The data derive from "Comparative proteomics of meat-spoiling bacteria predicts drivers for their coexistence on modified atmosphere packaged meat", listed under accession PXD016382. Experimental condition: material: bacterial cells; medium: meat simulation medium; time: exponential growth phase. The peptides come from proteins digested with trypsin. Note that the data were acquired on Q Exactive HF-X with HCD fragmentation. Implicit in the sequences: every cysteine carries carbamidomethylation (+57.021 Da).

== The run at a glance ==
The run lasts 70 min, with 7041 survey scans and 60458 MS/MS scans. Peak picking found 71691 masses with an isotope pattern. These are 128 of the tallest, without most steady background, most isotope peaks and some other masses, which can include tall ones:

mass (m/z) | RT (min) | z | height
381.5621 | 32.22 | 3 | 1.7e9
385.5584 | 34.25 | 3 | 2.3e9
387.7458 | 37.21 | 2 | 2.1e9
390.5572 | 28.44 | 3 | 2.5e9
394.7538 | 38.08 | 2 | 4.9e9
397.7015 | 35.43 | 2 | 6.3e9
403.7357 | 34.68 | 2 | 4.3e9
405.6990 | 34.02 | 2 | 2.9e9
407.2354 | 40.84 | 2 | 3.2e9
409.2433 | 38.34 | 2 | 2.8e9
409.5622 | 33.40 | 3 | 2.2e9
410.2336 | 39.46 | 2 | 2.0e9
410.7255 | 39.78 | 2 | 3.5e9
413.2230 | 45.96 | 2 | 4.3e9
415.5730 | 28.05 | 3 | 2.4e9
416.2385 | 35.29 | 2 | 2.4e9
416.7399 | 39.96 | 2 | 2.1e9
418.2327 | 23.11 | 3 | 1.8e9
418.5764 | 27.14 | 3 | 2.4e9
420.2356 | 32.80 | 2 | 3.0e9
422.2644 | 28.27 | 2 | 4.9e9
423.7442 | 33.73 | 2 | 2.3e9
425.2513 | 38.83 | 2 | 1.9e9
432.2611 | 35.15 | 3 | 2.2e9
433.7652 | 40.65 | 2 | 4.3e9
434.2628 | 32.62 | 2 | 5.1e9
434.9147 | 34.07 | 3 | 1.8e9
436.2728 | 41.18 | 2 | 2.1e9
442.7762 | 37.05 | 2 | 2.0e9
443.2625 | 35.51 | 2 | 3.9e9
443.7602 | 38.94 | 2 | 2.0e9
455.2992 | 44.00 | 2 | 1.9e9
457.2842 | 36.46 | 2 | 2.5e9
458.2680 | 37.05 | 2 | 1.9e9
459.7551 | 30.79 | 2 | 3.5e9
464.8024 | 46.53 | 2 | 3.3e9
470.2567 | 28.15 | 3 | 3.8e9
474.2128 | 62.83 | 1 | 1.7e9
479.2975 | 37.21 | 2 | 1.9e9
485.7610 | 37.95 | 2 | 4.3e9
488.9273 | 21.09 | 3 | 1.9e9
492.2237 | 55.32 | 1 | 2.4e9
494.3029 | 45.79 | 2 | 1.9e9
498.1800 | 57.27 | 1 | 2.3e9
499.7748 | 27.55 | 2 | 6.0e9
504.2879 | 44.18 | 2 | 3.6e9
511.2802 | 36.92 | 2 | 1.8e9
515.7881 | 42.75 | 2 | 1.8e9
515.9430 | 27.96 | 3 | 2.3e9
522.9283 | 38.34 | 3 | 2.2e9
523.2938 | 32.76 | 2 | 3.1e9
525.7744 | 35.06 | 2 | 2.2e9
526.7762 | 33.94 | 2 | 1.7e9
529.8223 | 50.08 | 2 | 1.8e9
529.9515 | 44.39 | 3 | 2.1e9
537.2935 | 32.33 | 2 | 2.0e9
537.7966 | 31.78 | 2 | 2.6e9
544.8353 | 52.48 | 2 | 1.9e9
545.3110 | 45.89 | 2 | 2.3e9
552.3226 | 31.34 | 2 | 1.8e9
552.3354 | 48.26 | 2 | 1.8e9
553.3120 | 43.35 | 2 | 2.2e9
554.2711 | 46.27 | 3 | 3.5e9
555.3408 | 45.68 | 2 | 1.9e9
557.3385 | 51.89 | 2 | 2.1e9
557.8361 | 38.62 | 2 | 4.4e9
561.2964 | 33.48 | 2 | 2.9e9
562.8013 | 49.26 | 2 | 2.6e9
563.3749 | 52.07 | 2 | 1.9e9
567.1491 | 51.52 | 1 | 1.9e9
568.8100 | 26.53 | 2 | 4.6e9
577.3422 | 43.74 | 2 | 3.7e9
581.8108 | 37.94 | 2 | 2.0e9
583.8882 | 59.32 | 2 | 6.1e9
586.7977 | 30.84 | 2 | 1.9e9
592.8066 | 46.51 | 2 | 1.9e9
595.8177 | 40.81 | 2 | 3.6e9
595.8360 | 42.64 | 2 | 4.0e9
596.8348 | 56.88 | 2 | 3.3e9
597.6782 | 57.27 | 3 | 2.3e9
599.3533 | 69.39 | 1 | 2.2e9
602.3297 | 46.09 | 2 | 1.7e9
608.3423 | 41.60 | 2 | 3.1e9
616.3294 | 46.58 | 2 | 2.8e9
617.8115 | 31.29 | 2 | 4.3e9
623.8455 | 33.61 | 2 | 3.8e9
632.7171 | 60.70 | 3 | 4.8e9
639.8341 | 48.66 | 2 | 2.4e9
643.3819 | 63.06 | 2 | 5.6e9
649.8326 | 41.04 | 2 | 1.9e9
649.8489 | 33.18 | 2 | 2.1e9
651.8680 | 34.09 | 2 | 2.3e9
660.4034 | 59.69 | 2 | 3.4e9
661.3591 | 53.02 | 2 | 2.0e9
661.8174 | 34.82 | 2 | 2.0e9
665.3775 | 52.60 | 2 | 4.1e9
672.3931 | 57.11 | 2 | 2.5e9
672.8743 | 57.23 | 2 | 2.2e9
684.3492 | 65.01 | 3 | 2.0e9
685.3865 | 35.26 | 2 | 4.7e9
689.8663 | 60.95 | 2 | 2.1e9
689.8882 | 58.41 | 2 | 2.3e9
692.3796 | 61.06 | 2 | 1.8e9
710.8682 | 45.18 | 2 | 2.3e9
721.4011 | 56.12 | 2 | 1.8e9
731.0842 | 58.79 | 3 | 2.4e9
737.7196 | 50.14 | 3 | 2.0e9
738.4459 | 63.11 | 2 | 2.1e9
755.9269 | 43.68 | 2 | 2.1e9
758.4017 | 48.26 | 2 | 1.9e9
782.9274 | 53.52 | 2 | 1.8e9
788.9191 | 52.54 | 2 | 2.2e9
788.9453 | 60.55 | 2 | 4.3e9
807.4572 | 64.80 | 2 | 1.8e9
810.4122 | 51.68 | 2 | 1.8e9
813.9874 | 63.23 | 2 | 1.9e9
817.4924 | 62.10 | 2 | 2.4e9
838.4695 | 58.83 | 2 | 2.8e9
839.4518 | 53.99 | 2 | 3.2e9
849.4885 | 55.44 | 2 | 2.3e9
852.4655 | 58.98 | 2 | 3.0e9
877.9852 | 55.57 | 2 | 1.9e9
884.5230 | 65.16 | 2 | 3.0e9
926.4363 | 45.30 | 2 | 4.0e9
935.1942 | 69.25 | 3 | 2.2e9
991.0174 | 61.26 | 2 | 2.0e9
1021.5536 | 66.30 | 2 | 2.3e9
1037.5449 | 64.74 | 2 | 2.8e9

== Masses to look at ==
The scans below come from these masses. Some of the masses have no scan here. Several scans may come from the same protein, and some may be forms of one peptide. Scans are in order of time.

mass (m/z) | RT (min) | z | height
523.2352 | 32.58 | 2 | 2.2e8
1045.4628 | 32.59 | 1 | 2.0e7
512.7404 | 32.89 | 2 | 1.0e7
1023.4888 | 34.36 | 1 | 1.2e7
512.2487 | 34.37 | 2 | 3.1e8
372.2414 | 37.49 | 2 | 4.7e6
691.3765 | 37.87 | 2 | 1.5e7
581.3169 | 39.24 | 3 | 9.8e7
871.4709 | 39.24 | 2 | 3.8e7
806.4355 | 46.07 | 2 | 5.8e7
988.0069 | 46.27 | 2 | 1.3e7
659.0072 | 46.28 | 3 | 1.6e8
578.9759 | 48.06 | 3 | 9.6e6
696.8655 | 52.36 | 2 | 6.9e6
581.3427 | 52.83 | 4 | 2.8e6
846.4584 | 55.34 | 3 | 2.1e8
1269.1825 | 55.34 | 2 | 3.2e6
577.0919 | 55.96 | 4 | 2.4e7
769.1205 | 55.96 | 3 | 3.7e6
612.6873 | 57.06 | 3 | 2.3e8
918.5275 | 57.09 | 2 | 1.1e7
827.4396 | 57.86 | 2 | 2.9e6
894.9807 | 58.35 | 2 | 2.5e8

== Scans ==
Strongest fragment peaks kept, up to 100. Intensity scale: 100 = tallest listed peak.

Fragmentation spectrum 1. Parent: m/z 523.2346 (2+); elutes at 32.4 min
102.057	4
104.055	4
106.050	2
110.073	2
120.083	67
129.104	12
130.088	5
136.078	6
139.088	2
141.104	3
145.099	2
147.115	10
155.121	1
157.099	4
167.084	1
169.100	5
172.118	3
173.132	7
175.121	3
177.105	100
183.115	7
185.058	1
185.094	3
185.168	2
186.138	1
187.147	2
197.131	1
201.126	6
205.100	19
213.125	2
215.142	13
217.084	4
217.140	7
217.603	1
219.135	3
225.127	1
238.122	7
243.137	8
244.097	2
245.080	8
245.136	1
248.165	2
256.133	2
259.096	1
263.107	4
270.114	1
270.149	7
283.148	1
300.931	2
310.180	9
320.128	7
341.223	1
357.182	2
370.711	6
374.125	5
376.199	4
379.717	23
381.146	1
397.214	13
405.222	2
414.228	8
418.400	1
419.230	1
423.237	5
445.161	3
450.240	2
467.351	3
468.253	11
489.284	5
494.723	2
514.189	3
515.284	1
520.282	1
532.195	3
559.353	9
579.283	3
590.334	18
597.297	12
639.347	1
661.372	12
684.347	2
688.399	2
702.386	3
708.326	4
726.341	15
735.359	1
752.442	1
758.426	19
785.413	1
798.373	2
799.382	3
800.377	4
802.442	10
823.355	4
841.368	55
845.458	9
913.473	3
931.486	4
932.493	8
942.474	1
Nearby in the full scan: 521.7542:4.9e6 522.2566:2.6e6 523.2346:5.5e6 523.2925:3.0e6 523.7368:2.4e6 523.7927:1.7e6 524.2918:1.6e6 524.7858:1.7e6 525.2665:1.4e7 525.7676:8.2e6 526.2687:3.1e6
Sequence: GFDEEASYK
Estimated probability: 0.99
What each peak is: 102.06 = E immonium, 120.08 = F immonium, 129.10 = y1-H2O, 130.09 = y1-NH3, 136.08 = Y immonium, 147.12 = y1, 177.11 = a2, 205.10 = b2, 217.08 = DE-CO internal, 245.08 = DE internal, 259.10 = EE internal, 263.11 = FD internal, 310.18 = y2, 320.13 = b3, 374.13 = DEE internal, 397.21 = y3, 445.16 = DEEA internal, 450.24 = y4-H2O, 468.25 = y4, 494.72 = y8++, 579.28 = y5-H2O, 597.30 = y5, 708.33 = y6-H2O, 726.34 = y6, 823.36 = y7-H2O, 841.37 = y7
Likely interfering peptide: LSSPATLNSR, charge 2, m/z 523.29; its peaks: 175.12 = y1, 201.13 = b2, 376.20 = y3, 489.28 = y4, 590.33 = y5, 661.37 = y6, 758.43 = y7, 845.46 = y8, 932.49 = y9

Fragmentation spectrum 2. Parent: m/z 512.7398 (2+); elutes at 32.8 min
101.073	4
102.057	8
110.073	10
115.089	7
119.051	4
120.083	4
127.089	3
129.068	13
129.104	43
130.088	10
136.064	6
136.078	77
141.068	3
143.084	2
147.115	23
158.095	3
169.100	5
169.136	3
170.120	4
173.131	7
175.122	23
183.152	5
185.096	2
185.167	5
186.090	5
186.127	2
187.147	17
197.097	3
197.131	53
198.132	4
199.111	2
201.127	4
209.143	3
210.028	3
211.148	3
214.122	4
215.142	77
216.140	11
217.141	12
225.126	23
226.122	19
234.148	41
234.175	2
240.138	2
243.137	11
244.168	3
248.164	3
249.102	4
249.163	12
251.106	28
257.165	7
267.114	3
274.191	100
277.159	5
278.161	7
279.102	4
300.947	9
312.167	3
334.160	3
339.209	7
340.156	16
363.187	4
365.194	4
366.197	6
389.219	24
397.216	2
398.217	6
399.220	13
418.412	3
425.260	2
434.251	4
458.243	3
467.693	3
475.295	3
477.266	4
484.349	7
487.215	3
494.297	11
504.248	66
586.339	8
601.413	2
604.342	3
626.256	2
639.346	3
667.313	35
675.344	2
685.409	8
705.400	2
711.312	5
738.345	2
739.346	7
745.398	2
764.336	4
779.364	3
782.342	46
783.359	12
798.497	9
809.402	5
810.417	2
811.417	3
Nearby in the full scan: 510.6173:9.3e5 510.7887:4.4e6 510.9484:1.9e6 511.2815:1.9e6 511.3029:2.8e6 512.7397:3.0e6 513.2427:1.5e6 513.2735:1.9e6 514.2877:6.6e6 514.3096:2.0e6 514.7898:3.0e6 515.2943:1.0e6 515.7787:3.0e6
Sequence: EIDYN[+0.9840]DVR
Estimated probability: 0.99
What each peak is: 102.06 = a1, 136.08 = Y immonium, 158.10 = y1-NH3, 175.12 = y1, 215.14 = a2, 225.13 = b2-H2O, 243.14 = b2, 251.11 = DY-CO internal, 257.17 = y2-NH3, 274.19 = y2, 279.10 = DY internal, 334.16 = y5++, 340.16 = b3-H2O, 389.22 = y3, 504.25 = y4, 667.31 = y5, 764.34 = y6-H2O, 782.34 = y6

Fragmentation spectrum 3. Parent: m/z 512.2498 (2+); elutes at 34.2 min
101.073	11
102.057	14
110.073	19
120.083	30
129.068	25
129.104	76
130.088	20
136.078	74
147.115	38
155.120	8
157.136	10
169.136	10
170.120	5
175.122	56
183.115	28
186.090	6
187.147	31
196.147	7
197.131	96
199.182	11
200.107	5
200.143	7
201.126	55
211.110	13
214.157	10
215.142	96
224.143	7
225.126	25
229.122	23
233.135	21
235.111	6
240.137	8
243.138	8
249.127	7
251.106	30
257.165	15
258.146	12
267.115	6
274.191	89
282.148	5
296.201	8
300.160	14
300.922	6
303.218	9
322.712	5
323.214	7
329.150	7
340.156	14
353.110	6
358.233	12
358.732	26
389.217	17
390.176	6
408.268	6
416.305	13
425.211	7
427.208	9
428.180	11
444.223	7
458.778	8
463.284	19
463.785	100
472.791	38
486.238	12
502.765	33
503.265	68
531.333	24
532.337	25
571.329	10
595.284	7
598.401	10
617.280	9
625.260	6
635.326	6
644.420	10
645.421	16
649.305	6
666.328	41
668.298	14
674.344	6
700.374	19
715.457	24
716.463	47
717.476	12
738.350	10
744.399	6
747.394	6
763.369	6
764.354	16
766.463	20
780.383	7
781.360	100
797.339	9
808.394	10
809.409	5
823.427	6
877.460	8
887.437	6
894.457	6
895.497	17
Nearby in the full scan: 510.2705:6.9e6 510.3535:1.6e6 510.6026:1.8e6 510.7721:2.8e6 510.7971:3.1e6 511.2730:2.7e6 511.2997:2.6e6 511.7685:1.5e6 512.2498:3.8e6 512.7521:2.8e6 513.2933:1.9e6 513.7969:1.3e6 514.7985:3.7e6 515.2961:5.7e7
Relative to scan 2, the neutral mass is about 0.98 Da lighter. Shared peaks include that scan's b2, y1, y2 and y3. Shifted by that mass: scan 2's y4 to 503.27, y5 to 666.33, y6 to 781.36.
Sequence: EIDYNDVR
Estimated probability: 0.99
What each peak is: 102.06 = a1, 136.08 = Y immonium, 175.12 = y1, 215.14 = a2, 225.13 = b2-H2O, 243.14 = b2, 257.17 = y2-NH3, 274.19 = y2, 329.15 = NDV internal, 340.16 = b3-H2O, 389.22 = y3, 486.24 = y4-NH3, 503.27 = y4, 649.31 = y5-NH3, 666.33 = y5, 781.36 = y6

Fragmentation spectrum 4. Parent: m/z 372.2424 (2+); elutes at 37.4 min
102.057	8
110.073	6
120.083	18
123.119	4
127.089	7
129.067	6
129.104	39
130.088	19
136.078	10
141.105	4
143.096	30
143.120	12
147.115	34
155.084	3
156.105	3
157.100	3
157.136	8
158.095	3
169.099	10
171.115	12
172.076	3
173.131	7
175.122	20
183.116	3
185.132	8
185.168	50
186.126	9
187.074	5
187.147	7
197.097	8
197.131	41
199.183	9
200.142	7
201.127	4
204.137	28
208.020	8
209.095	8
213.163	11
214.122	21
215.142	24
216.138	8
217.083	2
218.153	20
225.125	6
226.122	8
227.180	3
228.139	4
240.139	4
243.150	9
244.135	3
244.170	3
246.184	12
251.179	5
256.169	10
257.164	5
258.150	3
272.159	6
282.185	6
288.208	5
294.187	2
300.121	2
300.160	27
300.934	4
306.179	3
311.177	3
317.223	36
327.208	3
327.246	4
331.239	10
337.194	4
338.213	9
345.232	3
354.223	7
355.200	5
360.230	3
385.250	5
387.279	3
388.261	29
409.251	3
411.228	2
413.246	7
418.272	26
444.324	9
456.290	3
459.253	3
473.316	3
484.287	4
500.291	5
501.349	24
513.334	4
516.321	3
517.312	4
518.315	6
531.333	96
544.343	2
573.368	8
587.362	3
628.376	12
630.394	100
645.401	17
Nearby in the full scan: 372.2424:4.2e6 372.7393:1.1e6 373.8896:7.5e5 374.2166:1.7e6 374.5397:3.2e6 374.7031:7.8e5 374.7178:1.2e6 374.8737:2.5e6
Sequence: IGELIAK
Estimated probability: 0.95
What each peak is: 102.06 = E immonium, 129.10 = y1-H2O, 130.09 = y1-NH3, 143.12 = a2, 147.12 = y1, 171.12 = b2, 200.14 = y2-H2O, 201.13 = y2-NH3, 218.15 = y2, 300.16 = b3, 331.24 = y3, 385.25 = a4, 413.25 = b4, 444.32 = y4, 573.37 = y5, 630.39 = y6

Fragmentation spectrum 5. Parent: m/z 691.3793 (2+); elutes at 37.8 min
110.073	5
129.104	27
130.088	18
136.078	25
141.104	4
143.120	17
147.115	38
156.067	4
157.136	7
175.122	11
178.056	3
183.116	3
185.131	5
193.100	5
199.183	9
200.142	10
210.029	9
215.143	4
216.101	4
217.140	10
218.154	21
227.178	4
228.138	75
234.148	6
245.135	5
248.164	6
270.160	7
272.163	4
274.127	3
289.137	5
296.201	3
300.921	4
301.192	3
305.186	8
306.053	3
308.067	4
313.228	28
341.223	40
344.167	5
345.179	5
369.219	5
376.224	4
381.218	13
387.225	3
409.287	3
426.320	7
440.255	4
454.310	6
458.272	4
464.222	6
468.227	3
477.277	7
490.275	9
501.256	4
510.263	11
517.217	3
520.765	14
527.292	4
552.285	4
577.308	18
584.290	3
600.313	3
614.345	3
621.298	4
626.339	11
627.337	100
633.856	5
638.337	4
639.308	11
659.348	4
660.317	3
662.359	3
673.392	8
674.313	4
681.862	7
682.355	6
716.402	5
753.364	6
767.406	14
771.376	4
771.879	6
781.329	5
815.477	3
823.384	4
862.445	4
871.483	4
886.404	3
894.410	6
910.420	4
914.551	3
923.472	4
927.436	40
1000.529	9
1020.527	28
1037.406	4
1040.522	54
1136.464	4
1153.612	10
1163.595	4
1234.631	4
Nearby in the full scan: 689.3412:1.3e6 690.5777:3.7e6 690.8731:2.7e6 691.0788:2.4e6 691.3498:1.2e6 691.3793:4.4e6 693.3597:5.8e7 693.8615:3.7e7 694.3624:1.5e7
Sequence: GGLILCKEEYAK with an M+1 precursor
Estimated probability: 0.99
What each peak is: 129.10 = y1-H2O, 130.09 = y1-NH3, 136.08 = Y immonium, 147.12 = y1, 199.18 = LI-CO internal, 200.14 = a3, 218.15 = y2, 227.18 = LI internal, 228.14 = b3, 274.13 = LC internal, 289.14 = CK internal, 313.23 = a4, 341.22 = b4, 381.22 = y3, 454.31 = b5, 464.22 = y7++, 510.26 = y4, 520.77 = y8++, 577.31 = y9++, 614.35 = b6, 621.30 = y5-H2O, 633.86 = y10++, 639.31 = y5, 662.36 = y11++, 681.86 = precursor-H2O++, 682.36 = precursor-NH3++, 767.41 = y6, 871.48 = b8, 927.44 = y7, 1000.53 = b9, 1040.52 = y8, 1153.61 = y9, 1163.60 = b10, 1234.63 = b11

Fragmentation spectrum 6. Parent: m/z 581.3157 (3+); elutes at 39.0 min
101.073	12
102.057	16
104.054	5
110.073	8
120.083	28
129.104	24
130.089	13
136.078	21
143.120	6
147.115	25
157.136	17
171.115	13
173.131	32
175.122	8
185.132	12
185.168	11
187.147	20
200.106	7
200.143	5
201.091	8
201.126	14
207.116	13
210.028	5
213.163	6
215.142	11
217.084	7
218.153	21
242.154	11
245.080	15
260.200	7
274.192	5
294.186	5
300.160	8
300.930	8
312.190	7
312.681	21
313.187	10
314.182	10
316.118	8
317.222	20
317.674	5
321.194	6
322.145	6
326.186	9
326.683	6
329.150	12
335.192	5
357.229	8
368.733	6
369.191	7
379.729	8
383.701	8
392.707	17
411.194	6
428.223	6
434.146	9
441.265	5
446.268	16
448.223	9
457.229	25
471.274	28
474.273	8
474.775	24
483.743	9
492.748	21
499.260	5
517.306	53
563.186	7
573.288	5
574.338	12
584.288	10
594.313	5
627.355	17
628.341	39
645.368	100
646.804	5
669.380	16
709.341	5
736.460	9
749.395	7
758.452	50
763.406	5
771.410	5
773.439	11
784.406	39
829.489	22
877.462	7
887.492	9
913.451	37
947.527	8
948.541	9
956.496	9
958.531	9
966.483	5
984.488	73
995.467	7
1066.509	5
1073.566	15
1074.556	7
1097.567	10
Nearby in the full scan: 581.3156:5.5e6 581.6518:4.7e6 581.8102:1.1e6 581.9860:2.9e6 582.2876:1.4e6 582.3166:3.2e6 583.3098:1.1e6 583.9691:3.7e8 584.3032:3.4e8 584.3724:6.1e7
Sequence: SLRNPTDEAIQAEVAK
Estimated probability: 0.99
What each peak is: 101.07 = Q immonium, 102.06 = E immonium, 129.10 = y1-H2O, 130.09 = y1-NH3, 143.12 = VA-CO internal, 147.12 = y1, 157.14 = AI-CO internal, 171.12 = VA internal, 173.13 = a2, 185.13 = AI internal, 200.11 = QA internal, 200.14 = y2-H2O, 201.09 = EA internal, 201.13 = b2, 217.08 = TD internal, 218.15 = y2, 242.15 = IQ internal, 245.08 = DE internal, 300.16 = AEV internal, 314.18 = y6-H2O++, 316.12 = DEA internal, 317.22 = y3, 326.19 = b6-H2O++, 326.68 = b6-NH3++, 329.15 = QAE internal, 335.19 = b6++, 357.23 = b3, 379.73 = y7++, 383.70 = b7-H2O++, 392.71 = b7++, 428.22 = QAEV internal, 446.27 = y4, 448.22 = b8-H2O++, 457.23 = b8++, 471.27 = b4, 483.74 = b9-H2O++, 492.75 = b9++, 517.31 = y5, 627.36 = y6-H2O, 628.34 = y6-NH3, 645.37 = y6, 669.38 = b6, 758.45 = y7, 771.41 = y14++, 784.41 = b7, 829.49 = y8, 913.45 = b8, 956.50 = a9, 958.53 = y9, 966.48 = b9-H2O, 984.49 = b9, 1073.57 = y10, 1097.57 = b10

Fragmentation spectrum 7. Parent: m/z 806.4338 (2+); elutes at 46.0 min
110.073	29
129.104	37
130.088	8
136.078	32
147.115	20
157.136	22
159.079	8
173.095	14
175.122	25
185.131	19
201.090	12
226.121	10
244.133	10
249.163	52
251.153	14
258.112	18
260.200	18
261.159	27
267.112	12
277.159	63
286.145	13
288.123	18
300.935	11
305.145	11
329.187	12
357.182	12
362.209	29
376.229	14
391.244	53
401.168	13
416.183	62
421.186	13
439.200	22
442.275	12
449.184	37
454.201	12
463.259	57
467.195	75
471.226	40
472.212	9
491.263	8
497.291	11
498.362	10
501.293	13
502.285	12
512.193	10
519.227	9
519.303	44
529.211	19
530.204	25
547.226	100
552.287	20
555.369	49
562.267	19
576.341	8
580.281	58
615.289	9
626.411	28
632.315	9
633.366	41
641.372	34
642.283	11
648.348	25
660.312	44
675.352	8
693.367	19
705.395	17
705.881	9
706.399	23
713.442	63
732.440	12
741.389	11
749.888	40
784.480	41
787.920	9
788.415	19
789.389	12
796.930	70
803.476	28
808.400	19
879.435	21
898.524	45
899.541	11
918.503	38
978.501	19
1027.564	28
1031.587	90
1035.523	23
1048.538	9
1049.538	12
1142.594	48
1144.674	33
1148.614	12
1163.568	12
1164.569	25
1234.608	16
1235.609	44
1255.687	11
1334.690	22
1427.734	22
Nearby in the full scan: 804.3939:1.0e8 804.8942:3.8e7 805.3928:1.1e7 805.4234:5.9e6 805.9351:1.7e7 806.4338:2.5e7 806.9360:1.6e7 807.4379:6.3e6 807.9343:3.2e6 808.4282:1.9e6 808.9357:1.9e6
Sequence: EAEHILDAVGITTNK with an M+1 precursor
Estimated probability: 0.99
What each peak is: 110.07 = H immonium, 129.10 = y1-H2O, 130.09 = y1-NH3, 147.12 = y1, 173.10 = a2, 201.09 = b2, 244.13 = y2-NH3, 261.16 = y2, 286.15 = DAV internal, 362.21 = y3, 439.20 = a4, 449.18 = b4-H2O, 463.26 = y4, 467.20 = b4, 552.29 = a5, 562.27 = b5-H2O, 576.34 = y5, 580.28 = b5, 633.37 = y6, 641.37 = y12++, 675.35 = b6-H2O, 693.37 = b6, 732.44 = y7, 796.93 = precursor-H2O++, 803.48 = y8, 808.40 = b7, 879.44 = b8, 918.50 = y9, 978.50 = b9, 1031.59 = y10, 1035.52 = b10, 1144.67 = y11, 1148.61 = b11

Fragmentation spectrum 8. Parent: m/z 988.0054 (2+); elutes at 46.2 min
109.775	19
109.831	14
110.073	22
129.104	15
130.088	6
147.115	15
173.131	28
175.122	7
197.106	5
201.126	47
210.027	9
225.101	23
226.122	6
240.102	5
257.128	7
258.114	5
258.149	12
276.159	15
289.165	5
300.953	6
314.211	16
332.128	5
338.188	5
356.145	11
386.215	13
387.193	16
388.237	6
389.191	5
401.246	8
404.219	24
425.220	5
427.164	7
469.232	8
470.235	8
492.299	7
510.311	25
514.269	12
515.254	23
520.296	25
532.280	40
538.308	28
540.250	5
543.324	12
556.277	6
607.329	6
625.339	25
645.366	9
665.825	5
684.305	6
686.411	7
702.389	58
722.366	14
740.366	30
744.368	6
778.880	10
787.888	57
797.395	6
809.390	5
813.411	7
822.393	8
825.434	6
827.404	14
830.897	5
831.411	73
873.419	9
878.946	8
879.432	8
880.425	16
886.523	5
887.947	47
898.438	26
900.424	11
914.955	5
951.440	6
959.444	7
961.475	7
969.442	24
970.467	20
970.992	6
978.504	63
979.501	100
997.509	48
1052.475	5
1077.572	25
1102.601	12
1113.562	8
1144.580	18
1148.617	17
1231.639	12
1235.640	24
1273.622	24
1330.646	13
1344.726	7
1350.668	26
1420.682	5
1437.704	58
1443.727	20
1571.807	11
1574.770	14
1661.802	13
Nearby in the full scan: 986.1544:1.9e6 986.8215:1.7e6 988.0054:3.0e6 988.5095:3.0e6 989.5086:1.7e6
Sequence: SILSHSDSAVFEGIQQEK
Estimated probability: 0.99
What each peak is: 110.07 = H immonium, 129.10 = y1-H2O, 130.09 = y1-NH3, 147.12 = y1, 173.13 = a2, 197.11 = SH-CO internal, 201.13 = b2, 225.10 = SH internal, 240.10 = QE-H2O internal, 257.13 = QQ internal, 258.11 = QE internal, 258.15 = y2-H2O, 276.16 = y2, 314.21 = b3, 338.19 = LSH internal, 387.19 = y3-NH3, 401.25 = b4, 404.22 = y3, 425.22 = LSHS internal, 427.16 = SHSD internal, 510.31 = a5, 514.27 = y4-H2O, 515.25 = y4-NH3, 520.30 = b5-H2O, 532.28 = y4, 538.31 = b5, 607.33 = b6-H2O, 625.34 = b6, 645.37 = y5, 665.83 = b13++, 702.39 = y6, 722.37 = b14++, 740.37 = b7, 778.88 = y14-H2O++, 787.89 = y14++, 809.39 = b8-H2O, 822.39 = y15-H2O++, 827.40 = b8, 831.41 = y15++, 878.95 = y16-H2O++, 879.43 = y16-NH3++, 880.43 = b9-H2O, 887.95 = y16++, 898.44 = b9, 914.96 = b17++, 961.48 = y8-NH3, 978.50 = y8, 979.50 = b10-H2O, 997.51 = b10, 1077.57 = y9, 1144.58 = b11, 1148.62 = y10, 1235.64 = y11, 1273.62 = b12, 1330.65 = b13, 1350.67 = y12, 1420.68 = y13-NH3, 1437.70 = y13, 1443.73 = b14, 1571.81 = b15, 1574.77 = y14, 1661.80 = y15

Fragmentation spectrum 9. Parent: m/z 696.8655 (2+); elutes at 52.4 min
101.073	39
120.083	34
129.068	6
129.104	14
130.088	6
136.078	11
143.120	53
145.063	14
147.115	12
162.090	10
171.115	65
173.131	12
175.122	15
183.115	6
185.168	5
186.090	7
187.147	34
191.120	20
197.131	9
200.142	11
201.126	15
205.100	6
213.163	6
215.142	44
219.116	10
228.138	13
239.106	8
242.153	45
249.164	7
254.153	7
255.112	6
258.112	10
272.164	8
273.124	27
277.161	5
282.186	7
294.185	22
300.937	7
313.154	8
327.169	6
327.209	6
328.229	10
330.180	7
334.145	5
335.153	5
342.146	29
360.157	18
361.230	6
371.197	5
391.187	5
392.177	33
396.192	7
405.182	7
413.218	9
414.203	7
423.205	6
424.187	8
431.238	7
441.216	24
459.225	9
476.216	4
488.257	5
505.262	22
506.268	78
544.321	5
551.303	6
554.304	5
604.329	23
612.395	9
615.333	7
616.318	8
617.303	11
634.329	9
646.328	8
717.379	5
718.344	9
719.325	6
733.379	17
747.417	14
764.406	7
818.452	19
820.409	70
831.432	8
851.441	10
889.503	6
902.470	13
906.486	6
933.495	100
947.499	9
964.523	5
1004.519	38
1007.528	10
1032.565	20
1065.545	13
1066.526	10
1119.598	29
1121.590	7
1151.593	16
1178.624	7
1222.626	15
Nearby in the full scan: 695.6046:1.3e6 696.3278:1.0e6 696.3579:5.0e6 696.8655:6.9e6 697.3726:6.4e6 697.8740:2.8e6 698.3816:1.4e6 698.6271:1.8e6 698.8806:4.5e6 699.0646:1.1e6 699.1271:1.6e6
Sequence: AVAFGEALQPDFK
Estimated probability: 0.90
What each peak is: 101.07 = Q immonium, 120.08 = F immonium, 129.10 = y1-H2O, 130.09 = y1-NH3, 143.12 = a2, 147.12 = y1, 171.12 = b2, 242.15 = b3, 258.11 = GEA internal, 277.16 = y2-NH3, 294.19 = y2, 334.15 = FGE internal, 371.20 = GEAL internal, 405.18 = AFGE internal, 488.26 = y4-H2O, 506.27 = y4, 616.32 = y5-H2O, 617.30 = y5-NH3, 634.33 = y5, 646.33 = b7, 747.42 = y6, 818.45 = y7, 947.50 = y8, 1004.52 = y9, 1151.59 = y10, 1222.63 = y11
Likely interfering peptide: TLLYAINGGVDEK, charge 2, m/z 696.88; its peaks: 215.14 = b2, 328.23 = b3, 391.19 = y3, 718.34 = y7, 831.43 = y8, 902.47 = y9, 1178.62 = y11

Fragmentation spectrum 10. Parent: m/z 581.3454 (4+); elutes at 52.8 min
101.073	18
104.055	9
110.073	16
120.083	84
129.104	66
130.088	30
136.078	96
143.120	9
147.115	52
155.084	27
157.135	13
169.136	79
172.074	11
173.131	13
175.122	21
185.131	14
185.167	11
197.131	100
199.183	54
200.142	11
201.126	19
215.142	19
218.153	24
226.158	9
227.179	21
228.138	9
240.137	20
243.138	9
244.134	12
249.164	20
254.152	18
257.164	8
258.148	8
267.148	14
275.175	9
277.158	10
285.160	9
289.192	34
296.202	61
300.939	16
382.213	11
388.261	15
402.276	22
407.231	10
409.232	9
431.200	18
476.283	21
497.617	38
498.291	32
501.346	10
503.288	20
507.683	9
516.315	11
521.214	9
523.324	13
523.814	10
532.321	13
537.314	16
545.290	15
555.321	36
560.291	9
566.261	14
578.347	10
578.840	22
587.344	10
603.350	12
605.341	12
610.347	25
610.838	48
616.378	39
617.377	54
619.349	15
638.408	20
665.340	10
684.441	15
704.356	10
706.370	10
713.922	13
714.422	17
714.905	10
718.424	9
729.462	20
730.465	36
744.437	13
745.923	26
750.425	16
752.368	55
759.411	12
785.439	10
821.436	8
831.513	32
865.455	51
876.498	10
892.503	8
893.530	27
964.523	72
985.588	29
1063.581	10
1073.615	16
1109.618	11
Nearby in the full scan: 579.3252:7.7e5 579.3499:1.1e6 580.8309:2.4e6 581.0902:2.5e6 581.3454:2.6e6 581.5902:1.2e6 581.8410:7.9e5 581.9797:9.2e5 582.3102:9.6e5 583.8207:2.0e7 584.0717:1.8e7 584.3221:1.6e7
Sequence: IIDKTLFPGVQGGPLM[+15.9949]HVIAAK with an M+1 precursor
Estimated probability: 0.90
What each peak is: 101.07 = Q immonium, 104.06 = M immonium, 110.07 = H immonium, 120.08 = F immonium, 129.10 = y1-H2O, 130.09 = y1-NH3, 147.12 = y1, 199.18 = a2, 200.14 = y2-H2O, 201.13 = y2-NH3, 218.15 = y2, 227.18 = b2, 254.15 = PGV internal, 285.16 = GVQ internal, 289.19 = y3, 382.21 = PGVQ internal, 402.28 = y4, 497.62 = y15+++, 498.29 = y9++, 501.35 = y5, 555.32 = y11++, 610.84 = y12-NH3++, 619.35 = y12++, 638.41 = y6, 684.44 = b6, 713.92 = y15-CH4SO++, 714.42 = y15-CH4SO++ isotope, 745.92 = y15++, 785.44 = y7, 831.51 = b7, 985.59 = b9

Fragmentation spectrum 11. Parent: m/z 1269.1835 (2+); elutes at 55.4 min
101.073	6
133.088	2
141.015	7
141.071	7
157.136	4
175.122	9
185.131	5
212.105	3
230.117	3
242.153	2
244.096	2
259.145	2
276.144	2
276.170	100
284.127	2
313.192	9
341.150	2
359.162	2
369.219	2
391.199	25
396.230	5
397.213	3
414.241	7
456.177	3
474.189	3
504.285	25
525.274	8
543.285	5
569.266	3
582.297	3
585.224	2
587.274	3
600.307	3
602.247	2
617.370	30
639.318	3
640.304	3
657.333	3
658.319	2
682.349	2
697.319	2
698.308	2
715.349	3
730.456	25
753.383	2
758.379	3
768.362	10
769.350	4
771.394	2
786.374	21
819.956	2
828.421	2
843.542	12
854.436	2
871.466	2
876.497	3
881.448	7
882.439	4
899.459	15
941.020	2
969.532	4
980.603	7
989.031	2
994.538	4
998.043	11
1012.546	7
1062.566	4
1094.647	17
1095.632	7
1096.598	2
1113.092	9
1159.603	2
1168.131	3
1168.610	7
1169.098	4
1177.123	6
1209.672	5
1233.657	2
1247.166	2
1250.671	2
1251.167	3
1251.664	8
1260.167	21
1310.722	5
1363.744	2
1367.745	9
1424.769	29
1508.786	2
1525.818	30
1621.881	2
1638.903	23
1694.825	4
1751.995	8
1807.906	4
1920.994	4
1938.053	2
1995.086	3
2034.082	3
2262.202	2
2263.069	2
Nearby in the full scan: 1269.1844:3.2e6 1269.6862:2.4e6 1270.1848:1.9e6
Sequence: ALQTEGGEILTGGTDNHLLLLDTR
Estimated probability: 0.99
What each peak is: 101.07 = Q immonium, 157.14 = a2, 175.12 = y1, 185.13 = b2, 212.11 = QT-H2O internal, 230.12 = QT internal, 242.15 = LQ internal, 244.10 = EGG internal, 259.15 = y2-NH3, 276.17 = y2, 313.19 = b3, 341.15 = QTE-H2O internal, 359.16 = QTE internal, 391.20 = y3, 396.23 = b4-H2O, 397.21 = b4-NH3, 414.24 = b4, 504.29 = y4, 525.27 = b5-H2O, 543.29 = b5, 582.30 = b6-H2O, 600.31 = b6, 617.37 = y5, 639.32 = b7-H2O, 640.30 = b7-NH3, 657.33 = b7, 730.46 = y6, 758.38 = a8, 768.36 = b8-H2O, 769.35 = b8-NH3, 786.37 = b8, 819.96 = y15++, 843.54 = y7, 871.47 = a9, 876.50 = y16++, 881.45 = b9-H2O, 882.44 = b9-NH3, 899.46 = b9, 941.02 = y17++, 969.53 = y18++, 980.60 = y8, 989.03 = y19-H2O++, 994.54 = b10-H2O, 998.04 = y19++, 1012.55 = b10, 1062.57 = y20++, 1094.65 = y9, 1113.09 = y21++, 1168.61 = y22-NH3++, 1177.12 = y22++, 1209.67 = y10, 1233.66 = y23++, 1260.17 = precursor-H2O++, 1310.72 = y11, 1367.75 = y12, 1424.77 = y13, 1508.79 = y14-NH3, 1525.82 = y14, 1621.88 = y15-NH3, 1638.90 = y15, 1694.83 = b17, 1752.00 = y16, 1807.91 = b18, 1920.99 = b19, 1938.05 = y18, 1995.09 = y19, 2034.08 = b20, 2262.20 = b22

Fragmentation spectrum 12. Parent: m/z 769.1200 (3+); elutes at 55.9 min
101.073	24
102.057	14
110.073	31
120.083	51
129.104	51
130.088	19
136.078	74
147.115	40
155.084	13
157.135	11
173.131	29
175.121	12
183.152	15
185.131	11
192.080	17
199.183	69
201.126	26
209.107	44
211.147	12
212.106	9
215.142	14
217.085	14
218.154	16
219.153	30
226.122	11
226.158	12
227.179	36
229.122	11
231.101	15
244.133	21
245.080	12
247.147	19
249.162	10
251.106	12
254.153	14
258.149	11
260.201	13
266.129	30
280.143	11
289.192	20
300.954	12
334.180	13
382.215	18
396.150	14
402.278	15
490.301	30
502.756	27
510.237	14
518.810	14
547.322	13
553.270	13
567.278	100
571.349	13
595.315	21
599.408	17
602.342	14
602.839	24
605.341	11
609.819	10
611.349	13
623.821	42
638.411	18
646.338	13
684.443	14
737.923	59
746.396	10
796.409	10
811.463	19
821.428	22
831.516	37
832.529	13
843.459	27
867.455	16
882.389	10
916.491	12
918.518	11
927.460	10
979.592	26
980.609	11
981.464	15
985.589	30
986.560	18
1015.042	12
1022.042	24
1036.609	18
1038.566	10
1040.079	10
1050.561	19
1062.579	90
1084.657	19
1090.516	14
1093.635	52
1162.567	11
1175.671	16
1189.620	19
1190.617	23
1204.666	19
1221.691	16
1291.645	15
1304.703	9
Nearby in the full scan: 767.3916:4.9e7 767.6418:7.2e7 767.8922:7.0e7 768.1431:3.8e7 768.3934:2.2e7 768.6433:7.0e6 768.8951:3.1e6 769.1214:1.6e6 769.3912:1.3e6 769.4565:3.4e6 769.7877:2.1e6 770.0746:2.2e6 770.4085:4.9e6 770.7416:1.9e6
Sequence: IIDKTLFPGVQGGPLMHVIAAK
Estimated probability: 0.99
What each peak is: 101.07 = Q immonium, 110.07 = H immonium, 120.08 = F immonium, 129.10 = y1-H2O, 130.09 = y1-NH3, 147.12 = y1, 199.18 = a2, 201.13 = y2-NH3, 212.11 = GGP internal, 218.15 = y2, 227.18 = b2, 254.15 = PGV internal, 289.19 = y3, 382.22 = PGVQ internal, 402.28 = y4, 490.30 = y9++, 518.81 = y10++, 547.32 = y11++, 571.35 = b5, 602.84 = y12-NH3++, 611.35 = y12++, 638.41 = y6, 684.44 = b6, 737.92 = y15++, 811.46 = y16++, 831.52 = b7, 918.52 = y18++, 979.59 = y9, 985.59 = b9, 1036.61 = y10, 1040.08 = y20++, 1084.66 = b10, 1093.64 = y11, 1204.67 = y12-NH3, 1221.69 = y12

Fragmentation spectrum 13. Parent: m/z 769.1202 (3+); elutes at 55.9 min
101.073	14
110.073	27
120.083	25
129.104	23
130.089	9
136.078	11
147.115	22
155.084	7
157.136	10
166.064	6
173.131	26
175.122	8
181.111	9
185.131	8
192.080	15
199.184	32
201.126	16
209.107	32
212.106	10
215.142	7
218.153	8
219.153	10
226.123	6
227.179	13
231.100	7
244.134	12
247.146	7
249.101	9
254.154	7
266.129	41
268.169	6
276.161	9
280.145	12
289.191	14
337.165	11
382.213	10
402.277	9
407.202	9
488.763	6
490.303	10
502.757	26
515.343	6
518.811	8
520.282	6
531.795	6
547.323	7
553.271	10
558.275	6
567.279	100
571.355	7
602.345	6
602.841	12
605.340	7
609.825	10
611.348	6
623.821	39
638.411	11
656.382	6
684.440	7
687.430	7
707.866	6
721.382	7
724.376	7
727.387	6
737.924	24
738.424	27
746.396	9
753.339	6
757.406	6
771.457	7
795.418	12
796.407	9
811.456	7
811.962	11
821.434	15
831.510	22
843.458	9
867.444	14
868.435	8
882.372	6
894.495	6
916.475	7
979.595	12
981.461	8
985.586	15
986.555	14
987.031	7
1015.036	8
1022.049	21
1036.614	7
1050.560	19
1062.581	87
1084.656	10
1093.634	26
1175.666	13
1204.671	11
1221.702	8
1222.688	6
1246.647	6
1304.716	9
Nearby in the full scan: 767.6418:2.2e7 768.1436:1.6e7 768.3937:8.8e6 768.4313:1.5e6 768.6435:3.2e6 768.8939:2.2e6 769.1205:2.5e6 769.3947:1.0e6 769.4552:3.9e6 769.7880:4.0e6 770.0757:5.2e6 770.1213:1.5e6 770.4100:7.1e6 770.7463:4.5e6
Same precursor as scan 12 and at about the same time. Shared peaks include scan 12's y10, y10++, y11, y11++, y12, y12++, y15++ and y16++.
Sequence: IIDKTLFPGVQGGPLMHVIAAK
Estimated probability: 0.99
What each peak is: 101.07 = Q immonium, 110.07 = H immonium, 120.08 = F immonium, 129.10 = y1-H2O, 130.09 = y1-NH3, 147.12 = y1, 199.18 = a2, 201.13 = y2-NH3, 212.11 = GGP internal, 218.15 = y2, 227.18 = b2, 254.15 = PGV internal, 268.17 = GPL internal, 289.19 = y3, 382.21 = PGVQ internal, 402.28 = y4, 490.30 = y9++, 518.81 = y10++, 547.32 = y11++, 571.36 = b5, 602.84 = y12-NH3++, 611.35 = y12++, 638.41 = y6, 684.44 = b6, 737.92 = y15++, 738.42 = y15++ isotope, 811.46 = y16++, 811.96 = y16++ isotope, 831.51 = b7, 894.50 = b17-NH3++, 979.60 = y9, 985.59 = b9, 1036.61 = y10, 1084.66 = b10, 1093.63 = y11, 1204.67 = y12-NH3, 1221.70 = y12

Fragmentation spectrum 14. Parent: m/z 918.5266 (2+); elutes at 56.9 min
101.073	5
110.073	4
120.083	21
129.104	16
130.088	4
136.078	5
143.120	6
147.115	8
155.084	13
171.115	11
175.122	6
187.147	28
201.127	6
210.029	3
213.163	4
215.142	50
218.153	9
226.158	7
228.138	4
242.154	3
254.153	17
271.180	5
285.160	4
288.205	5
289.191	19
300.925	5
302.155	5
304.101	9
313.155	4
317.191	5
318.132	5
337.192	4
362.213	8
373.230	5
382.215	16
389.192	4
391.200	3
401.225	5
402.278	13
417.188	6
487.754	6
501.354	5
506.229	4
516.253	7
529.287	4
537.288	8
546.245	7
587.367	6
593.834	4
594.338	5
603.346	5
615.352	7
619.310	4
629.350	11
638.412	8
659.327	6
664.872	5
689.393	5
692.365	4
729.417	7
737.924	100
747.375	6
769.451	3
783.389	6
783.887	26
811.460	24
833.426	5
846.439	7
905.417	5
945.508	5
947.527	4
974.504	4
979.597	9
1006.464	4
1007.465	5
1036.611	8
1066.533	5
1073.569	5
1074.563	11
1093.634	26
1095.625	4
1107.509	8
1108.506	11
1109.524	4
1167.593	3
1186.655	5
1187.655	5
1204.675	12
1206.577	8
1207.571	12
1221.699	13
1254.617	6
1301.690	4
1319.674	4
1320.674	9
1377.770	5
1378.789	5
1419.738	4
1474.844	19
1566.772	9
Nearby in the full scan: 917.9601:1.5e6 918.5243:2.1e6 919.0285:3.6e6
Against scan 12, the neutral mass is about 469.30 Da lighter. Recurring here: that scan's y4, y6, y9, y10, y11, y12, y15++ and y16++. Shifted by that mass: that scan's b6 to 215.14 (b2 here), b7 to 362.21 (b3 here).
Sequence: TLFPGVQGGPLMHVIAAK
Estimated probability: 0.99
What each peak is: 101.07 = Q immonium, 110.07 = H immonium, 120.08 = F immonium, 129.10 = y1-H2O, 130.09 = y1-NH3, 147.12 = y1, 155.08 = PG internal, 187.15 = a2, 201.13 = y2-NH3, 213.16 = VI internal, 215.14 = b2, 218.15 = y2, 228.14 = VQ internal, 254.15 = PGV internal, 271.18 = y3-H2O, 285.16 = GVQ internal, 289.19 = y3, 302.16 = FPG internal, 362.21 = b3, 382.22 = PGVQ internal, 401.23 = FPGV internal, 402.28 = y4, 638.41 = y6, 689.39 = y14++, 729.42 = y15-NH3++, 737.92 = y15++, 769.45 = y7, 811.46 = y16++, 979.60 = y9, 1036.61 = y10, 1093.63 = y11, 1204.68 = y12-NH3, 1221.70 = y12, 1474.84 = y15
Likely interfering peptide: GMDIVIVTTANTDEEAR, charge 2, m/z 917.96; its peaks: 175.12 = y1, 304.10 = b3, 417.19 = b4, 516.25 = b5, 1006.46 = y9, 1107.51 = y10, 1206.58 = y11

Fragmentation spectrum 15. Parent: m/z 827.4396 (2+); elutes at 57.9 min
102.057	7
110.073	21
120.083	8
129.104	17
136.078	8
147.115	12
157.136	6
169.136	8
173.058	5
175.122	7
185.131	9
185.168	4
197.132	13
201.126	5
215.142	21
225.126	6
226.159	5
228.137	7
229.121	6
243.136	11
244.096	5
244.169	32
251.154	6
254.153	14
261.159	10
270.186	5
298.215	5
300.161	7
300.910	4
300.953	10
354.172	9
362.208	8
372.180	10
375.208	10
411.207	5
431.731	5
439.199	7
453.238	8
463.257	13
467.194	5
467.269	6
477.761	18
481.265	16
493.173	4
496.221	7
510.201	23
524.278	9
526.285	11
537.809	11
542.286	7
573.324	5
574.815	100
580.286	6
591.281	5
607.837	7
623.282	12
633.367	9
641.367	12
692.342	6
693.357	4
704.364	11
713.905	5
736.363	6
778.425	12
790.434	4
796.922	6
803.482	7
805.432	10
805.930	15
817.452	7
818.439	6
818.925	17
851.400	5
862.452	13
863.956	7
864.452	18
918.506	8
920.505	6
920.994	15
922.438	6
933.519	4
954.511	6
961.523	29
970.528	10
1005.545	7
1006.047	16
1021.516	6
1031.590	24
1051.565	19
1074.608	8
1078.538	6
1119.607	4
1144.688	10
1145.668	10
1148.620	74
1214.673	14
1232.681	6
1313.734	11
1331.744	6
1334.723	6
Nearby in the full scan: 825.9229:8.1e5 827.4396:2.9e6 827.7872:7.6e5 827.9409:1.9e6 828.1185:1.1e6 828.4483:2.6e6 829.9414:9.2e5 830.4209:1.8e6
Sequence: [+43.0058]-EAEHILDAVGITTNK
Estimated probability: 0.85
Runners-up: other 0.15
What each peak is: 102.06 = E immonium, 110.07 = H immonium, 129.10 = y1-H2O, 147.12 = y1, 173.06 = b1, 244.10 = b2, 261.16 = y2, 362.21 = y3, 463.26 = y4, 510.20 = b4, 623.28 = b5, 633.37 = y6, 641.37 = y12++, 818.44 = precursor-H2O++, 818.93 = precursor-NH3++, 851.40 = b7, 918.51 = y9, 922.44 = b8, 1021.52 = b9, 1031.59 = y10, 1078.54 = b10

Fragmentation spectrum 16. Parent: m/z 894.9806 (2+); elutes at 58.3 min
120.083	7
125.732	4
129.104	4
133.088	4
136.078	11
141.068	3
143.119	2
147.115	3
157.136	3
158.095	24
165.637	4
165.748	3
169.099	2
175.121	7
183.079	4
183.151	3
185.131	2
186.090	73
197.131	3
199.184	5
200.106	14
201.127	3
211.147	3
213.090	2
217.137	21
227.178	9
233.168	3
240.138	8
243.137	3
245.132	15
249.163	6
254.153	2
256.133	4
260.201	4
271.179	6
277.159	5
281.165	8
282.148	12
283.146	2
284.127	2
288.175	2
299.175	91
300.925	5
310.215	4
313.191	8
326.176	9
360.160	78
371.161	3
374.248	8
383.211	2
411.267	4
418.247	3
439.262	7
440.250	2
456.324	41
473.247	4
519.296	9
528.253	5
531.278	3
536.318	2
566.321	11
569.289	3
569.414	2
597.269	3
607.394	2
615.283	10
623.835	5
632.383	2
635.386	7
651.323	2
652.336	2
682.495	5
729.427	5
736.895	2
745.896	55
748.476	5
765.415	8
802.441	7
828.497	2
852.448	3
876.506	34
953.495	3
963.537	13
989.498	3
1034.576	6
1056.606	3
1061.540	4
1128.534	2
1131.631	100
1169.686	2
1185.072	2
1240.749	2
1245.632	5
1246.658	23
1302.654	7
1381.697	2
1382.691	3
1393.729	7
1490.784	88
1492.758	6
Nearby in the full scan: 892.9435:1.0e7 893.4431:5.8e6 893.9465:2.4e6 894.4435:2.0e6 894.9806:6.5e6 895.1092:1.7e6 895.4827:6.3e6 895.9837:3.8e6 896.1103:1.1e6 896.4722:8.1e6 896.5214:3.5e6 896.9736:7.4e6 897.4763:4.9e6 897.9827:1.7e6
Sequence: NAIPFDPASPFITSGVR
Estimated probability: 0.99
What each peak is: 120.08 = F immonium, 157.14 = AI-CO internal, 158.10 = a2, 169.10 = PA internal, 175.12 = y1, 183.15 = IP-CO internal, 185.13 = AI internal, 186.09 = b2, 211.15 = IP internal, 213.09 = DP internal, 217.14 = PF-CO internal, 245.13 = PF internal, 256.13 = PAS internal, 271.18 = a3, 281.17 = b3-H2O, 282.15 = b3-NH3, 284.13 = DPA internal, 299.18 = b3, 360.16 = PFD internal, 371.16 = DPAS internal, 418.25 = y4, 473.25 = IPFD internal, 519.30 = y5, 528.25 = PFDPA internal, 566.32 = y11++, 615.28 = PFDPAS internal, 623.84 = y12++, 632.38 = y6, 736.90 = y14-H2O++, 745.90 = y14++, 802.44 = y15++, 876.51 = y8, 963.54 = y9, 1034.58 = y10, 1131.63 = y11, 1246.66 = y12, 1393.73 = y13, 1490.78 = y14
Likely interfering peptide: LIFIGPSPEAISQMGTK, charge 2, m/z 894.99; its peaks: 147.12 = y1, 227.18 = b2, 374.25 = b3, 651.32 = y6, 1061.54 = y10, 1245.63 = y12, 1302.65 = y13

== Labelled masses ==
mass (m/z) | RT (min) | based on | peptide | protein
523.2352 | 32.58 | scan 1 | GFDEEASYK | glyA
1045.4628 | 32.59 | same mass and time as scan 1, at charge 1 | GFDEEASYK | glyA
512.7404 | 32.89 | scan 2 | EIDYN[+0.9840]DVR | glyA
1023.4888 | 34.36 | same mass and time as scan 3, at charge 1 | EIDYNDVR | glyA
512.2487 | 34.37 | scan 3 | EIDYNDVR | glyA
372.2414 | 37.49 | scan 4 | IGELIAK | glyA
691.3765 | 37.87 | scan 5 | GGLILCKEEYAK with an M+1 precursor | glyA
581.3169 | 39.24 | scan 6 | SLRNPTDEAIQAEVAK | glyA
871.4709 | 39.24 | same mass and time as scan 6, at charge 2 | SLRNPTDEAIQAEVAK | glyA
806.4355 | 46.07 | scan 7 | EAEHILDAVGITTNK with an M+1 precursor | glyA
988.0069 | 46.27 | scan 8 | SILSHSDSAVFEGIQQEK | glyA
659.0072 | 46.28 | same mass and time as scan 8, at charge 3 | SILSHSDSAVFEGIQQEK | glyA
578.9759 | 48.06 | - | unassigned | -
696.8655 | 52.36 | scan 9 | AVAFGEALQPDFK | glyA
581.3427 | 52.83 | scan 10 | IIDKTLFPGVQGGPLM[+15.9949]HVIAAK with an M+1 precursor | glyA
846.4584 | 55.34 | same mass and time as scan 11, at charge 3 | ALQTEGGEILTGGTDNHLLLLDTR | glyA
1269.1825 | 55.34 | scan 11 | ALQTEGGEILTGGTDNHLLLLDTR | glyA
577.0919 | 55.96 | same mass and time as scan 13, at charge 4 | IIDKTLFPGVQGGPLMHVIAAK | glyA
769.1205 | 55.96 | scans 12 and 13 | IIDKTLFPGVQGGPLMHVIAAK | glyA
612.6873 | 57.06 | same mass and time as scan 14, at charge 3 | TLFPGVQGGPLMHVIAAK | glyA
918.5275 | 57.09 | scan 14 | TLFPGVQGGPLMHVIAAK | glyA
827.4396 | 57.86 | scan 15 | [+43.0058]-EAEHILDAVGITTNK | glyA
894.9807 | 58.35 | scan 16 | NAIPFDPASPFITSGVR | glyA

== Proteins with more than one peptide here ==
- Scans 1, 2, 3, 4, 5, 6, 7, 8, 9, 10, 11, 12, 13, 14, 15 and 16: 12 peptides of Serine hydroxymethyltransferase (glyA, A0A1D2KDI9). These scans cover residues 2-19, 149-156, 233-279, 295-318, 326-357 and 367-398 of its 411 residues.